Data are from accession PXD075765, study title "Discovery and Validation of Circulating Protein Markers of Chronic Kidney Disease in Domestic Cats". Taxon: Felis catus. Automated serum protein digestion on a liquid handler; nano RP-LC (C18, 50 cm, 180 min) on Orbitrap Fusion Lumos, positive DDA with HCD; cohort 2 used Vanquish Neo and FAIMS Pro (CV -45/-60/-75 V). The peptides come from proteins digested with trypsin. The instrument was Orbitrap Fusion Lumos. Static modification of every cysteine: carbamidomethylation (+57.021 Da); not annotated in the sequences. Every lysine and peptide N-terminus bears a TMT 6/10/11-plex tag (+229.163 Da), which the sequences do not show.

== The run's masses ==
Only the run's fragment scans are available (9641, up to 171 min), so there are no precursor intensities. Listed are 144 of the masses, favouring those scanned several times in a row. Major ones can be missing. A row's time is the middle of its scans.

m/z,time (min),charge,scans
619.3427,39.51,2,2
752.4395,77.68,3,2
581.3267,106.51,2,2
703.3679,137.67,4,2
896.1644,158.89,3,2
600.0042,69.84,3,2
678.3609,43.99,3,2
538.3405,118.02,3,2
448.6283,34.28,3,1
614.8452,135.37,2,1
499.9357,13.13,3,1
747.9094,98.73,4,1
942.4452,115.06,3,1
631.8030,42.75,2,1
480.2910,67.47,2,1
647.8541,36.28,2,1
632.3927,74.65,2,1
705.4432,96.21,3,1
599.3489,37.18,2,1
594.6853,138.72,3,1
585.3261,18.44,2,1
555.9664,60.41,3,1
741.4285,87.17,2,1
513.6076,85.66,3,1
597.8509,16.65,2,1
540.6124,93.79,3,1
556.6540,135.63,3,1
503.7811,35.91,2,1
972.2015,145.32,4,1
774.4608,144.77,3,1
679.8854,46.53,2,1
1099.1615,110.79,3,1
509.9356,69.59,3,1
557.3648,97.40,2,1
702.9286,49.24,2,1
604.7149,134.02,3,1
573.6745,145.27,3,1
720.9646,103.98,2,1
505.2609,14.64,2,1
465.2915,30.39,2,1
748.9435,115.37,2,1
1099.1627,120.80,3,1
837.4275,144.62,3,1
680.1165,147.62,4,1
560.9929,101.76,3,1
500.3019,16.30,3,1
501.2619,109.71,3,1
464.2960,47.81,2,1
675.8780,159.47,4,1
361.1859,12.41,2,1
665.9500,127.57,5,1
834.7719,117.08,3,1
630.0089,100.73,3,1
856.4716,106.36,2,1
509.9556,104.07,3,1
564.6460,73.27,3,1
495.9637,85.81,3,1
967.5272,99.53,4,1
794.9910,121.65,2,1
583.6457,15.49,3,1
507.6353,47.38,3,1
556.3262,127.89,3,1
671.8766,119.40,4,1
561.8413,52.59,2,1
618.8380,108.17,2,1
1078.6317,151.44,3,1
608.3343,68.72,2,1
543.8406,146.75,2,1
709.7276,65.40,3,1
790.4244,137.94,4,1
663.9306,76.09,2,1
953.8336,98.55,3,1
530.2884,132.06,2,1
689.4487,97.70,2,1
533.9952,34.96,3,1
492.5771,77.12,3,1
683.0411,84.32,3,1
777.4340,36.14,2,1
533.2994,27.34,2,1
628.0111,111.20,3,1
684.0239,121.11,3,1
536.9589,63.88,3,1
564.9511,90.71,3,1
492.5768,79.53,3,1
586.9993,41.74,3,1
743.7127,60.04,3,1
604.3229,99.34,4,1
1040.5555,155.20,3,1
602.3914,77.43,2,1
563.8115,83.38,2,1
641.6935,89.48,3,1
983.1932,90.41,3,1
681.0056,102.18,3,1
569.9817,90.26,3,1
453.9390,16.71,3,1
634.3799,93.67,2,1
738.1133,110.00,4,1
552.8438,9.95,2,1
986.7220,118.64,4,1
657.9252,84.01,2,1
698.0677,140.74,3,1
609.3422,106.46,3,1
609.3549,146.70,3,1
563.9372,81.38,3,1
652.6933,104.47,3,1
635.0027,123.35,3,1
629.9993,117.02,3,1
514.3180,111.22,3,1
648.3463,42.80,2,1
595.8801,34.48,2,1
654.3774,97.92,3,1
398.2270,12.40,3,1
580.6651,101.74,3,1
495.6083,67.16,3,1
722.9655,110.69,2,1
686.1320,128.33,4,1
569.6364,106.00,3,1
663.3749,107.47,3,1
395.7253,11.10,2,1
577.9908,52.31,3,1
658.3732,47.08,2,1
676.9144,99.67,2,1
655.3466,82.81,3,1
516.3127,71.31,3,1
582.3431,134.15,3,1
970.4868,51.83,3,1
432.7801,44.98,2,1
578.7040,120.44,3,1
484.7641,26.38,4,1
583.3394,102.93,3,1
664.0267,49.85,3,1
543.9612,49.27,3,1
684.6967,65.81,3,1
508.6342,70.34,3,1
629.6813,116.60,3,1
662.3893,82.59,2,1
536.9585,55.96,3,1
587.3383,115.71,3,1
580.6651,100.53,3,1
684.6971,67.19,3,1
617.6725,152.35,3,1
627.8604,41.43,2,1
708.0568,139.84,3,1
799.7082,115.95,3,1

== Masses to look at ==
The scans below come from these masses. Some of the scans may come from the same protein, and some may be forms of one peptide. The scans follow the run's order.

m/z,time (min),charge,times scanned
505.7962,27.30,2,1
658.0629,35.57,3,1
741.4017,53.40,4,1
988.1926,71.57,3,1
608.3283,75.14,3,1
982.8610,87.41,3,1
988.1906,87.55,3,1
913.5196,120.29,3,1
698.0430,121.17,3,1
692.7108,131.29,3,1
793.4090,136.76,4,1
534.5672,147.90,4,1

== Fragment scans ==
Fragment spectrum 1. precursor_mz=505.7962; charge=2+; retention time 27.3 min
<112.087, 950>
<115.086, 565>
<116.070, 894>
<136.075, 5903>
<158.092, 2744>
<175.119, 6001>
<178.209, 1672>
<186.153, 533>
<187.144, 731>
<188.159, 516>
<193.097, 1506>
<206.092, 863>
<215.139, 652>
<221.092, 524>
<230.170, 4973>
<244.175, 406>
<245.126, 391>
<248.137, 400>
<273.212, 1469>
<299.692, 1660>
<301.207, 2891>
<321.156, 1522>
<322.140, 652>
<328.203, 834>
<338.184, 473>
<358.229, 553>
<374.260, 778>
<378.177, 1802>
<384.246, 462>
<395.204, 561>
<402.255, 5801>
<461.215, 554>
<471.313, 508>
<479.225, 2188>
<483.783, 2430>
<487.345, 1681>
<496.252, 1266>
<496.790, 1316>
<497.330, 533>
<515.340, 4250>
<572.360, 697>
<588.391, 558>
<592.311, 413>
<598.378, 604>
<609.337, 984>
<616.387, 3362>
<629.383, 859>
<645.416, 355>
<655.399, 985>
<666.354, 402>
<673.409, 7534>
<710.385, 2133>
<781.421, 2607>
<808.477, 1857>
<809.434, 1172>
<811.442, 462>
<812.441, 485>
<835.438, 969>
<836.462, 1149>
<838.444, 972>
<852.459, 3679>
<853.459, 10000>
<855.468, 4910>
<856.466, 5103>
Fragment matches: 175.119 y(1) | 338.184 y(2) | 395.204 y(3) | 496.252 y(4) | 609.337 y(5) | 710.385 y(6) | 301.207 b(1) | 402.255 b(2) | 515.340 b(3) | 616.387 b(4) | 673.409 b(5) | 158.092 y(1)-NH3 | 321.156 y(2)-NH3 | 378.177 y(3)-NH3 | 479.225 y(4)-NH3 | 592.311 y(5)-NH3 | 384.246 b(2)-H2O | 497.330 b(3)-H2O | 598.378 b(4)-H2O | 655.399 b(5)-H2O | 273.212 a(1) | 374.260 a(2) | 487.345 a(3) | 588.391 a(4) | 645.416 a(5) | 496.790 parent-H2O++ | 187.144 int(TI-CO) | 193.097 int(GY-CO) | 215.139 int(TI) | 221.092 int(GY) | 322.140 int(TGY) | 112.087 imm(R-NH3) | 136.075 imm(Y) | 230.170 intact tag
Possible identities:
* ATITGYR, 0.99
Protein: Fibronectin (FN1, A0ABI7ZS30)

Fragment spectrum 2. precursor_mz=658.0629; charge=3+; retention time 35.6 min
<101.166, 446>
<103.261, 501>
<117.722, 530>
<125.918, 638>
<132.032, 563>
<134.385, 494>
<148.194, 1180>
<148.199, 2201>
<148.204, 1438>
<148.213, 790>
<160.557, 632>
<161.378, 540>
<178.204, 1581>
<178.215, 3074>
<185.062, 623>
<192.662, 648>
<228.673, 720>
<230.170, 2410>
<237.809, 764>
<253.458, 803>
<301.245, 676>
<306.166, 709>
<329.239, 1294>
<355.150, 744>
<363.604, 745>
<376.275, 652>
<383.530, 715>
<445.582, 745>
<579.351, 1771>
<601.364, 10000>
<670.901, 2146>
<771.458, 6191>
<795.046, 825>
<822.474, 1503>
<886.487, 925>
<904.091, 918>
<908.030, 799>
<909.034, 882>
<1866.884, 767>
Fragment matches: 376.275 y(1) | 771.458 y(6) | 886.487 y(7) | 670.901 y(9)++ | 822.474 y(12)++ | 329.239 b(1) | 601.364 b(7)++ | 301.245 a(1) | 230.170 intact tag
Possible identities:
* VTTTPKN[Deamidated]GPGPSK, 0.75
Protein: Fibronectin (FN1, A0ABI7ZS30), if the peptide is right

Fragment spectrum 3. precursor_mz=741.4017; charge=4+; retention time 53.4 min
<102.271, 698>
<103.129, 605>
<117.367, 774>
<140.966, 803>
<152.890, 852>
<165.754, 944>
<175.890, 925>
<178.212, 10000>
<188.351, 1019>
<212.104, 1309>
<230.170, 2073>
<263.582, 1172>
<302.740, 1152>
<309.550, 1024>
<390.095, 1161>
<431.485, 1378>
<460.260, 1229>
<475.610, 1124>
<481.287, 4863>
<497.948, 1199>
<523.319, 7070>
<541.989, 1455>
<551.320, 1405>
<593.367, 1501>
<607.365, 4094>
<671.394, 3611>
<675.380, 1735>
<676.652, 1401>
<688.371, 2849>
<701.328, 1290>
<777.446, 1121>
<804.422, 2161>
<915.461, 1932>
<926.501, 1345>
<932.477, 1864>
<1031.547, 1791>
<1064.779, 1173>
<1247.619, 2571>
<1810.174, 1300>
Fragment matches: 675.380 y(6) | 804.422 y(7) | 932.477 y(8) | 1031.547 y(9) | 1247.619 y(11) | 460.260 b(2) | 688.371 b(4) | 523.319 b(5)++ | 607.365 b(7)++ | 671.394 b(8)++ | 915.461 y(8)-NH3 | 230.170 intact tag
Possible identities:
* TEIDKPAQM[Oxidation]QVTDVQENSISVR, 0.90
Protein: Fibronectin (FN1, A0ABI7ZS30)

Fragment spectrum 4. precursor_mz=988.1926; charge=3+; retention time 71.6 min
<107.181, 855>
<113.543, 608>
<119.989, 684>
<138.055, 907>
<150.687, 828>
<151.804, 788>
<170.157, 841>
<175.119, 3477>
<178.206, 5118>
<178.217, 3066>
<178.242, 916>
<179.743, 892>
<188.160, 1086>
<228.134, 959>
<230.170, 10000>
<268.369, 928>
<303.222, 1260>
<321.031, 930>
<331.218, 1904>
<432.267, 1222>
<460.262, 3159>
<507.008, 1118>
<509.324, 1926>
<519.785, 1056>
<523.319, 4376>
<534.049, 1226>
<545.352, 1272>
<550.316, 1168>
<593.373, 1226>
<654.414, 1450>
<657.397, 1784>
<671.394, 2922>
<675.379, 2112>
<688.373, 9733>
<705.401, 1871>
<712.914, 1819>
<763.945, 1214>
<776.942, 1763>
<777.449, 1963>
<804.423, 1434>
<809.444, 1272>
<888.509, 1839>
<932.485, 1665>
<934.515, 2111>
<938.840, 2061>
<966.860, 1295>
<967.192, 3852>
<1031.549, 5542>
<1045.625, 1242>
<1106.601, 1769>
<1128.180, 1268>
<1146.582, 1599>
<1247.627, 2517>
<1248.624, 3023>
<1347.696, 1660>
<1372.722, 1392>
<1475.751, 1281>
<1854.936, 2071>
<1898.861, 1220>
Same neutral mass as scan 3, at another charge, but 18 min later. The peaks in common include that scan's b(4), b(5)++, b(8)++, y(6), y(7), y(8), y(9) and y(11).
Fragment matches: 175.119 y(1) | 675.379 y(6) | 804.423 y(7) | 932.485 y(8) | 1031.549 y(9) | 1146.582 y(10) | 1247.627 y(11) | 331.218 b(1) | 460.262 b(2) | 688.373 b(4) | 1045.625 b(5) | 523.319 b(5)++ | 671.394 b(8)++ | 303.222 a(1) | 432.267 a(2) | 545.352 a(3) | 966.860 parent-CH4SO+++ | 654.414 int(KPAQ) | 230.170 intact tag | 967.192 parent-CH4SO+++ isotope | 1248.624 y(11) isotope
Possible identities:
* TEIDKPAQM[Oxidation]QVTDVQENSISVR, 0.99
Protein: Fibronectin (FN1, A0ABI7ZS30)

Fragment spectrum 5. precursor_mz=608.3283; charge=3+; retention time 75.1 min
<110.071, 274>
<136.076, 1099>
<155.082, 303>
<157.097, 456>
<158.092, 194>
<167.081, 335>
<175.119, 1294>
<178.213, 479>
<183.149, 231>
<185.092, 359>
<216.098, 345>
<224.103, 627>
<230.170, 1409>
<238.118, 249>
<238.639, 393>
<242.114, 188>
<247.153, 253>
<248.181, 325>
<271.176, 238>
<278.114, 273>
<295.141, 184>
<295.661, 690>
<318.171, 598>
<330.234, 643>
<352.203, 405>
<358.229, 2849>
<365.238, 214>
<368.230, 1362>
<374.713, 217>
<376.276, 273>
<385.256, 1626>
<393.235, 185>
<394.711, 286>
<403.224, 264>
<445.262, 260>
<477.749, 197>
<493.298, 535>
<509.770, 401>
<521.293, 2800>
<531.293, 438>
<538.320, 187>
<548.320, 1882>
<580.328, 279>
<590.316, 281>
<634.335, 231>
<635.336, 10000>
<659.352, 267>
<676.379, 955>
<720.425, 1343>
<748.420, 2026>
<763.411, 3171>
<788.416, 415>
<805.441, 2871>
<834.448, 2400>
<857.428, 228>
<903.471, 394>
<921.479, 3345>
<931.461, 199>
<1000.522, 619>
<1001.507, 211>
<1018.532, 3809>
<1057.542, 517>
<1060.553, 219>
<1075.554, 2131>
Fragment matches: 175.119 y(1) | 385.256 y(3) | 548.320 y(4) | 676.379 y(5) | 763.411 y(6) | 834.448 y(7) | 921.479 y(8) | 1018.532 y(9) | 509.770 y(9)++ | 1075.554 y(10) | 358.229 b(1) | 521.293 b(2) | 635.336 b(3) | 748.420 b(4) | 805.441 b(5) | 158.092 y(1)-NH3 | 271.176 y(2)-NH3 | 368.230 y(3)-NH3 | 531.293 y(4)-NH3 | 659.352 y(5)-NH3 | 903.471 y(8)-H2O | 1000.522 y(9)-H2O | 1001.507 y(9)-NH3 | 1057.542 y(10)-H2O | 788.416 b(5)-NH3 | 330.234 a(1) | 493.298 a(2) | 720.425 a(4) | 155.082 int(GP) | 157.097 int(PS-CO) | 167.081 int(PS-H2O) | 185.092 int(PS) | 216.098 int(SQ) | 224.103 int(GPS-H2O) | 242.114 int(GPS) | 278.114 int(YN) | 136.076 imm(Y) | 230.170 intact tag
Possible identities:
* QYNIGPSASQYPLR, 0.99
Protein: Fibronectin (FN1, A0ABI7ZS30)

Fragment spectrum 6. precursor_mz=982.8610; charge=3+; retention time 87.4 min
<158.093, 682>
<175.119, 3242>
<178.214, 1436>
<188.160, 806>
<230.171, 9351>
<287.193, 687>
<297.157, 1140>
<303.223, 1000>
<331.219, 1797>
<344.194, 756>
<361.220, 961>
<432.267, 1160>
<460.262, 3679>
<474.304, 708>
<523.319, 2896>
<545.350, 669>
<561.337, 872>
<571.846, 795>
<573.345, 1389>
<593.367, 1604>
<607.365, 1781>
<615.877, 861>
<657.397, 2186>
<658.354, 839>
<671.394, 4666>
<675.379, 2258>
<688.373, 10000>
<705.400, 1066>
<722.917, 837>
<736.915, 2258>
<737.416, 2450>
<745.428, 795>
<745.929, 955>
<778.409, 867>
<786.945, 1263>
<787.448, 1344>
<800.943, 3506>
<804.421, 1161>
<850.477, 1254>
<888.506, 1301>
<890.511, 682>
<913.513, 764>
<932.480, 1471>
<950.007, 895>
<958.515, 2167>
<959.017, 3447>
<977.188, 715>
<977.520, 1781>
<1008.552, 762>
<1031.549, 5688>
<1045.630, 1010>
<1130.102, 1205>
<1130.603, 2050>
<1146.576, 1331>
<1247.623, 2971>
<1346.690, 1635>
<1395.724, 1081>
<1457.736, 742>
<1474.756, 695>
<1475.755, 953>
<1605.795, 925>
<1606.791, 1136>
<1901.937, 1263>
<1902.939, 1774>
Compared with scan 4, this peptide measures about 15.99 Da lighter. Recurring here: that scan's b(8)++, y(1), y(6), y(7), y(8), y(9), y(10) and y(11).
Fragment matches: 175.119 y(1) | 361.220 y(3) | 474.304 y(4) | 561.337 y(5) | 675.379 y(6) | 804.421 y(7) | 932.480 y(8) | 1031.549 y(9) | 1146.576 y(10) | 1247.623 y(11) | 1346.690 y(12) | 1474.756 y(13) | 1605.795 y(14) | 1901.937 y(17) | 1130.102 y(18)++ | 331.219 b(1) | 460.262 b(2) | 573.345 b(3) | 688.373 b(4) | 1045.630 b(5) | 523.319 b(5)++ | 571.846 b(6)++ | 607.365 b(7)++ | 671.394 b(8)++ | 736.915 b(9)++ | 800.943 b(10)++ | 850.477 b(11)++ | 958.515 b(13)++ | 158.093 y(1)-NH3 | 344.194 y(3)-NH3 | 658.354 y(6)-NH3 | 1457.736 y(13)-NH3 | 950.007 b(13)-NH3++ | 303.223 a(1) | 432.267 a(2) | 545.350 a(3) | 977.188 parent-NH3+++ | 297.157 int(PAQ) | 230.171 intact tag | 737.416 b(9)++ isotope | 959.017 b(13)++ isotope | 977.520 parent-NH3+++ isotope | 1130.603 y(18)++ isotope | 1475.755 y(13) isotope | 1606.791 y(14) isotope | 1902.939 y(17) isotope
Possible identities:
* TEIDKPAQMQVTDVQENSISVR, 0.99
Protein: Fibronectin (FN1, A0ABI7ZS30)

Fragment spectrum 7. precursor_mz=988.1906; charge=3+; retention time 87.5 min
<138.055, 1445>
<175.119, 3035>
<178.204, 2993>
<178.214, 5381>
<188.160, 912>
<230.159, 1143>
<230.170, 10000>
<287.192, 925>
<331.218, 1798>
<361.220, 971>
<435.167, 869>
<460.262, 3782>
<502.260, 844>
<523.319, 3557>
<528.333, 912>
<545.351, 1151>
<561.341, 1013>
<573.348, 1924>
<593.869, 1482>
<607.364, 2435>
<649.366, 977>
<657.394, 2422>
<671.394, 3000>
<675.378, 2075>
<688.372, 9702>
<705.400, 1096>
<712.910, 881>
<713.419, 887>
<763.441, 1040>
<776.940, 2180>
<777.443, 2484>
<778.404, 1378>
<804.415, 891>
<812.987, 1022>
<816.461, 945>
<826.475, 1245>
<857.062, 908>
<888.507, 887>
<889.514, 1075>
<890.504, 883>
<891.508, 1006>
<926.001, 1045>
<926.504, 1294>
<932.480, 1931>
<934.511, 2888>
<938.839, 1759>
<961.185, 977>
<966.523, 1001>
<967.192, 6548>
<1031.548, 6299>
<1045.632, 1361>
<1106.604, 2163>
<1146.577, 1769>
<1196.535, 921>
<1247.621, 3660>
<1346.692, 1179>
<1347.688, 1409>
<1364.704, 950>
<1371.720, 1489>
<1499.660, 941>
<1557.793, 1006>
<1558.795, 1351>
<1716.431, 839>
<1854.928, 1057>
Same precursor as scan 4, but 16 min later. The peaks in common include that scan's b(8)++, y(1), y(6), y(7), y(8), y(9), y(10) and y(11).
Fragment matches: 175.119 y(1) | 361.220 y(3) | 561.341 y(5) | 675.378 y(6) | 804.415 y(7) | 932.480 y(8) | 1031.548 y(9) | 1146.577 y(10) | 1247.621 y(11) | 1346.692 y(12) | 331.218 b(1) | 460.262 b(2) | 573.348 b(3) | 688.372 b(4) | 1045.632 b(5) | 523.319 b(5)++ | 607.364 b(7)++ | 671.394 b(8)++ | 1557.793 y(14)-CH4SO | 545.351 a(3) | 230.170 intact tag | 1347.688 y(12) isotope | 1558.795 y(14)-CH4SO isotope
Possible identities:
* TEIDKPAQM[Oxidation]QVTDVQENSISVR, 0.99
Protein: Fibronectin (FN1, A0ABI7ZS30)

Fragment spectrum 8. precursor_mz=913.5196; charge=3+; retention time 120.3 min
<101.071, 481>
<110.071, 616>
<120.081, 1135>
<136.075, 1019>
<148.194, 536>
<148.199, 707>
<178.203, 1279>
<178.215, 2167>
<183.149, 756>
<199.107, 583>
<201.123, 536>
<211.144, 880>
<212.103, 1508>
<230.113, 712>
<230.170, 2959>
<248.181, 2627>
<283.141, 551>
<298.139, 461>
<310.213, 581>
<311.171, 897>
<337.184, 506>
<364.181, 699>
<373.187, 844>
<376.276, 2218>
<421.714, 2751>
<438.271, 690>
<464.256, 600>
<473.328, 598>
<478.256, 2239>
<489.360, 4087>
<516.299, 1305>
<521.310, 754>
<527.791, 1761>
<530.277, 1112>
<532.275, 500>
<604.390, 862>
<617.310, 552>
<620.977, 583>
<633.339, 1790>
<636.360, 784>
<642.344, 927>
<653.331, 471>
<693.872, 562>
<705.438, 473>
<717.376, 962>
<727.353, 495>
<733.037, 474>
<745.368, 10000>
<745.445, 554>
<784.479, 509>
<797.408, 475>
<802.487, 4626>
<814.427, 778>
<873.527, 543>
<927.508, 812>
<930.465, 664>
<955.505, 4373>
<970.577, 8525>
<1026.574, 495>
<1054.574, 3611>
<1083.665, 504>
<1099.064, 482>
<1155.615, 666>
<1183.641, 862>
Fragment matches: 376.276 y(1) | 489.360 y(2) | 604.390 y(3) | 705.438 y(4) | 802.487 y(5) | 873.527 y(6) | 970.577 y(7) | 1083.665 y(8) | 530.277 b(3) | 617.310 b(4) | 745.368 b(5) | 955.505 b(7) | 1054.574 b(8) | 784.479 y(5)-H2O | 727.353 b(5)-H2O | 717.376 a(5) | 927.508 a(7) | 1026.574 a(8) | 183.149 int(PL-CO) | 199.107 int(PT) | 201.123 int(VT) | 211.144 int(PL) | 212.103 int(QT-H2O) | 230.113 int(QT) | 310.213 int(PLV) | 438.271 int(QPLV) | 101.071 imm(Q) | 230.170 intact tag
Possible identities:
* NGESQPLVQTAVTTIPAPTDLK, 0.99
Protein: Fibronectin (FN1, A0ABI7ZS30)

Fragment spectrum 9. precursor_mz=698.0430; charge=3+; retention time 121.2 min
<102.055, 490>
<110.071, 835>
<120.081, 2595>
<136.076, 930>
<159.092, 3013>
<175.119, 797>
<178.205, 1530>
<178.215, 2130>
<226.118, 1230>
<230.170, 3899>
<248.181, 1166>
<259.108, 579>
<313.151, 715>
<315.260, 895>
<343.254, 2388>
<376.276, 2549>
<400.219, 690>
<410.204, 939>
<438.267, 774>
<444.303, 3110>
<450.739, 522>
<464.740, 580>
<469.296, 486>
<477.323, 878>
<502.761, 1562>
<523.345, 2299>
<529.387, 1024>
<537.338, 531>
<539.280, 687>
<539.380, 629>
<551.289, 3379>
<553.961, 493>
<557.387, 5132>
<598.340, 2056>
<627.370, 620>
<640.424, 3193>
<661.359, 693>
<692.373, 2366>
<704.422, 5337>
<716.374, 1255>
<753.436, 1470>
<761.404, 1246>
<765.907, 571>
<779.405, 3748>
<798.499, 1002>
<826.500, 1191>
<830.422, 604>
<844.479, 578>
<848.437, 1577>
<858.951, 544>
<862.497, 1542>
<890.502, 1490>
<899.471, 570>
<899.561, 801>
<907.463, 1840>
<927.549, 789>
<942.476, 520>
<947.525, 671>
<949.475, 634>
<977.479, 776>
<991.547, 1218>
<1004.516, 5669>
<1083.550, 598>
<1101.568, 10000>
Fragment matches: 175.119 y(1) | 692.373 y(6) | 779.405 y(7) | 907.463 y(8) | 1004.516 y(9) | 502.761 y(9)++ | 1101.568 y(10) | 551.289 y(10)++ | 343.254 b(1) | 444.303 b(2) | 557.387 b(3) | 704.422 b(4) | 890.502 b(5) | 991.547 b(6) | 1083.550 y(10)-H2O | 539.380 b(3)-H2O | 640.424 b(4)-CH4SO | 826.500 b(5)-CH4SO | 927.549 b(6)-CH4SO | 315.260 a(1) | 529.387 a(3) | 226.118 int(PQ) | 313.151 int(PQS) | 410.204 int(PPQS) | 136.076 imm(Y) | 159.092 imm(W) | 230.170 intact tag
Possible identities:
* ITIM[Oxidation]WTPPQSPVTGYR, 0.99
Protein: Fibronectin (FN1, A0ABI7ZS30)

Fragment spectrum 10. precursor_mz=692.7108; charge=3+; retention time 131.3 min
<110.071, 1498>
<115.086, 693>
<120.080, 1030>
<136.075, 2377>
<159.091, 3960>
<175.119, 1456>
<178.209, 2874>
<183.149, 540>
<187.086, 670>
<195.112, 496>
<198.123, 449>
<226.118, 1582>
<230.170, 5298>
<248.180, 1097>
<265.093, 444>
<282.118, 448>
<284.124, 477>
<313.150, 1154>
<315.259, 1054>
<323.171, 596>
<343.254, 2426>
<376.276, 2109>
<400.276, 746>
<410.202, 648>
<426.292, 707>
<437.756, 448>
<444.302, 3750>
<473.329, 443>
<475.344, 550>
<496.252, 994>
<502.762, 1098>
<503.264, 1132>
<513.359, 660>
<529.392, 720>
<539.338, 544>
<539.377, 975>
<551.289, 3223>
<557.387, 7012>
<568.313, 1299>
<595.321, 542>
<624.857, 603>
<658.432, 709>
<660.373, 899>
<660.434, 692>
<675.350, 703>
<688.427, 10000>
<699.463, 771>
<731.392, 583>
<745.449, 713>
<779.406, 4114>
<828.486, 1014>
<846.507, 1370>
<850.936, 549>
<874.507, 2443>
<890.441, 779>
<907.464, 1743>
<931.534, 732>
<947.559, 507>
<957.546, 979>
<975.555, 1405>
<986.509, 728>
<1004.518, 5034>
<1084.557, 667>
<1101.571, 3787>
Relative to scan 9, the neutral mass is about 16.00 Da lighter. The peaks in common include that scan's b(3), y(1), y(7), y(8), y(9), y(9)++, y(10) and y(10)++. Shifted by that mass: scan 9's b(4) to 688.427, b(5) to 874.507, b(6) to 975.555.
Fragment matches: 175.119 y(1) | 496.252 y(4) | 595.321 y(5) | 779.406 y(7) | 907.464 y(8) | 1004.518 y(9) | 502.762 y(9)++ | 1101.571 y(10) | 551.289 y(10)++ | 343.254 b(1) | 444.302 b(2) | 557.387 b(3) | 688.427 b(4) | 874.507 b(5) | 975.555 b(6) | 675.350 y(6)-NH3 | 890.441 y(8)-NH3 | 986.509 y(9)-H2O | 426.292 b(2)-H2O | 539.377 b(3)-H2O | 957.546 b(6)-H2O | 315.259 a(1) | 529.392 a(3) | 660.434 a(4) | 846.507 a(5) | 947.559 a(6) | 195.112 int(PP) | 198.123 int(PQ-CO) | 226.118 int(PQ) | 313.150 int(PQS) | 323.171 int(PPQ) | 410.202 int(PPQS) | 136.075 imm(Y) | 159.091 imm(W) | 230.170 intact tag | 503.264 y(9)++ isotope
Possible identities:
* ITIMWTPPQSPVTGYR, 0.99
Protein: Fibronectin (FN1, A0ABI7ZS30)

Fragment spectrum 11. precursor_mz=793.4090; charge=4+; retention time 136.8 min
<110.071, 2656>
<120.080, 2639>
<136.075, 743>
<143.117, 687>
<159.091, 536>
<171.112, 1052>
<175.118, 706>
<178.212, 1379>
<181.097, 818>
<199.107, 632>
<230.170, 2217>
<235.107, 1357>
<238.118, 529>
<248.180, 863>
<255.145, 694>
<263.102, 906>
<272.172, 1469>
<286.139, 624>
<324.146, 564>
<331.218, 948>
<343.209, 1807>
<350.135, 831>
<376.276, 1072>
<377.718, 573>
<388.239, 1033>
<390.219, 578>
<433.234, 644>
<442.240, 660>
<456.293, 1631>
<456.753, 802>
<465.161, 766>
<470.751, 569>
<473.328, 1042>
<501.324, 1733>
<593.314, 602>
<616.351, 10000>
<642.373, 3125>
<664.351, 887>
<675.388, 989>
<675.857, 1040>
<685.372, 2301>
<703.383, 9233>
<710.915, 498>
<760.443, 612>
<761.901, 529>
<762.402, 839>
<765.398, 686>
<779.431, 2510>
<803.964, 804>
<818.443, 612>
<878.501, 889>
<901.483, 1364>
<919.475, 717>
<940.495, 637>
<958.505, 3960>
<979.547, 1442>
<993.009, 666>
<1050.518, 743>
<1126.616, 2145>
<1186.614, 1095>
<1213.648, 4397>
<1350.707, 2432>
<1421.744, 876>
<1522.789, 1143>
Fragment matches: 175.118 y(1) | 272.172 y(2) | 343.209 y(3) | 456.293 y(4) | 642.373 y(5) | 779.431 y(6) | 390.219 y(6)++ | 878.501 y(7) | 979.547 y(8) | 1126.616 y(9) | 1213.648 y(10) | 1350.707 y(11) | 675.857 y(11)++ | 1421.744 y(12) | 1522.789 y(13) | 761.901 y(13)++ | 818.443 y(14)++ | 919.475 y(16)++ | 993.009 y(17)++ | 1050.518 y(18)++ | 331.218 b(1) | 388.239 b(2) | 501.324 b(3) | 616.351 b(4) | 703.383 b(5) | 901.483 b(7) | 958.505 b(8) | 1186.614 b(10) | 255.145 y(2)-NH3 | 762.402 y(6)-NH3 | 685.372 b(5)-H2O | 940.495 b(8)-H2O | 473.328 a(3) | 675.388 a(5) | 143.117 int(GL-CO) | 171.112 int(GL) | 181.097 int(PT-H2O) | 199.107 int(PT) | 235.107 int(FS) | 263.102 int(DF) | 286.139 int(GLD) | 324.146 int(HW) | 350.135 int(DFS) | 465.161 int(DFSD) | 110.071 imm(H) | 120.080 imm(F) | 159.091 imm(W) | 230.170 intact tag
Possible identities:
* TGLDSPTGIDFSDITAHSFTVHWIAPR, 0.99
Protein: Fibronectin (FN1, A0ABI7ZS30)

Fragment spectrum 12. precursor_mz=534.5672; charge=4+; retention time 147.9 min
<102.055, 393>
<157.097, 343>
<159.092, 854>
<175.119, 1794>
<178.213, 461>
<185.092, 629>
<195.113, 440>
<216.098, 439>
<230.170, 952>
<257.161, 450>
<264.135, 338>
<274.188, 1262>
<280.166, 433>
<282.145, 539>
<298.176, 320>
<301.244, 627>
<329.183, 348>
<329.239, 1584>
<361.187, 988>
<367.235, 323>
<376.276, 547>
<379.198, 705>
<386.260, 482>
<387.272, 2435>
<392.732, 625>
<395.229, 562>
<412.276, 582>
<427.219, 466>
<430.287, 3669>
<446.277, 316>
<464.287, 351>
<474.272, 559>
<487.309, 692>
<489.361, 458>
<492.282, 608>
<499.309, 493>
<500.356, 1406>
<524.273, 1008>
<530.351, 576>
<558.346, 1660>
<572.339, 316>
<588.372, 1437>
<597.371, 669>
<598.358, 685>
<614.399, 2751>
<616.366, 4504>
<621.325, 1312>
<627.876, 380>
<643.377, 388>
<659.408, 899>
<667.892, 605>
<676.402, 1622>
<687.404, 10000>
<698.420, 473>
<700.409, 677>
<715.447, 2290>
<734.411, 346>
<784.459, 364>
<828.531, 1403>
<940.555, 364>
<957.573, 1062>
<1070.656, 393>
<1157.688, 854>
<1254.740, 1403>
Fragment matches: 175.119 y(1) | 274.188 y(2) | 387.272 y(3) | 500.356 y(4) | 614.399 y(5) | 715.447 y(6) | 828.531 y(7) | 957.573 y(8) | 1070.656 y(9) | 1157.688 y(10) | 1254.740 y(11) | 627.876 y(11)++ | 676.402 y(12)++ | 329.239 b(1) | 430.287 b(2) | 616.366 b(3) | 687.404 b(4) | 784.459 b(5) | 257.161 y(2)-NH3 | 597.371 y(5)-NH3 | 698.420 y(6)-NH3 | 940.555 y(8)-NH3 | 667.892 y(12)-NH3++ | 412.276 b(2)-H2O | 598.358 b(3)-H2O | 301.244 a(1) | 588.372 a(3) | 659.408 a(4) | 157.097 int(PS-CO) | 185.092 int(PS) | 195.113 int(PP) | 216.098 int(TN) | 264.135 int(PPS-H2O) | 280.166 int(PSI-H2O) | 282.145 int(PPS) | 298.176 int(PSI) | 329.183 int(LTN) | 379.198 int(PPPS) | 395.229 int(PPSI) | 427.219 int(PSIE) | 492.282 int(PPPSI) | 524.273 int(PPSIE) | 621.325 int(PPPSIE) | 102.055 imm(E) | 159.092 imm(W) | 230.170 intact tag
Possible identities:
* VTWAPPPSIELTNLLVR, 0.99
Protein: Fibronectin (FN1, A0ABI7ZS30)

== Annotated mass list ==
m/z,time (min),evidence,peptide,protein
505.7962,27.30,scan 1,ATITGYR,FN1
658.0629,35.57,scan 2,VTTTPKN[Deamidated]GPGPSK (uncertain),"FN1, if the peptide is right"
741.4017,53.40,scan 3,TEIDKPAQM[Oxidation]QVTDVQENSISVR,FN1
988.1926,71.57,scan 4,TEIDKPAQM[Oxidation]QVTDVQENSISVR,FN1
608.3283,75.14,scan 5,QYNIGPSASQYPLR,FN1
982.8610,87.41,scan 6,TEIDKPAQMQVTDVQENSISVR,FN1
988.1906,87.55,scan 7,TEIDKPAQM[Oxidation]QVTDVQENSISVR,FN1
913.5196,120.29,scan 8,NGESQPLVQTAVTTIPAPTDLK,FN1
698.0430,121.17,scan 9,ITIM[Oxidation]WTPPQSPVTGYR,FN1
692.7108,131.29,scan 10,ITIMWTPPQSPVTGYR,FN1
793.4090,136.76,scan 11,TGLDSPTGIDFSDITAHSFTVHWIAPR,FN1
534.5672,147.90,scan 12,VTWAPPPSIELTNLLVR,FN1

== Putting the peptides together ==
- Scans 1, 3, 4, 5, 6, 7, 8, 9, 10, 11 and 12: 7 peptides of Fibronectin (FN1, A0ABI7ZS30). These scans cover residues 923-938, 1041-1054, 1376-1392, 1447-1480, 1631-1652 and 1709-1730 of its 2385 residues. Scan 2 may belong here too.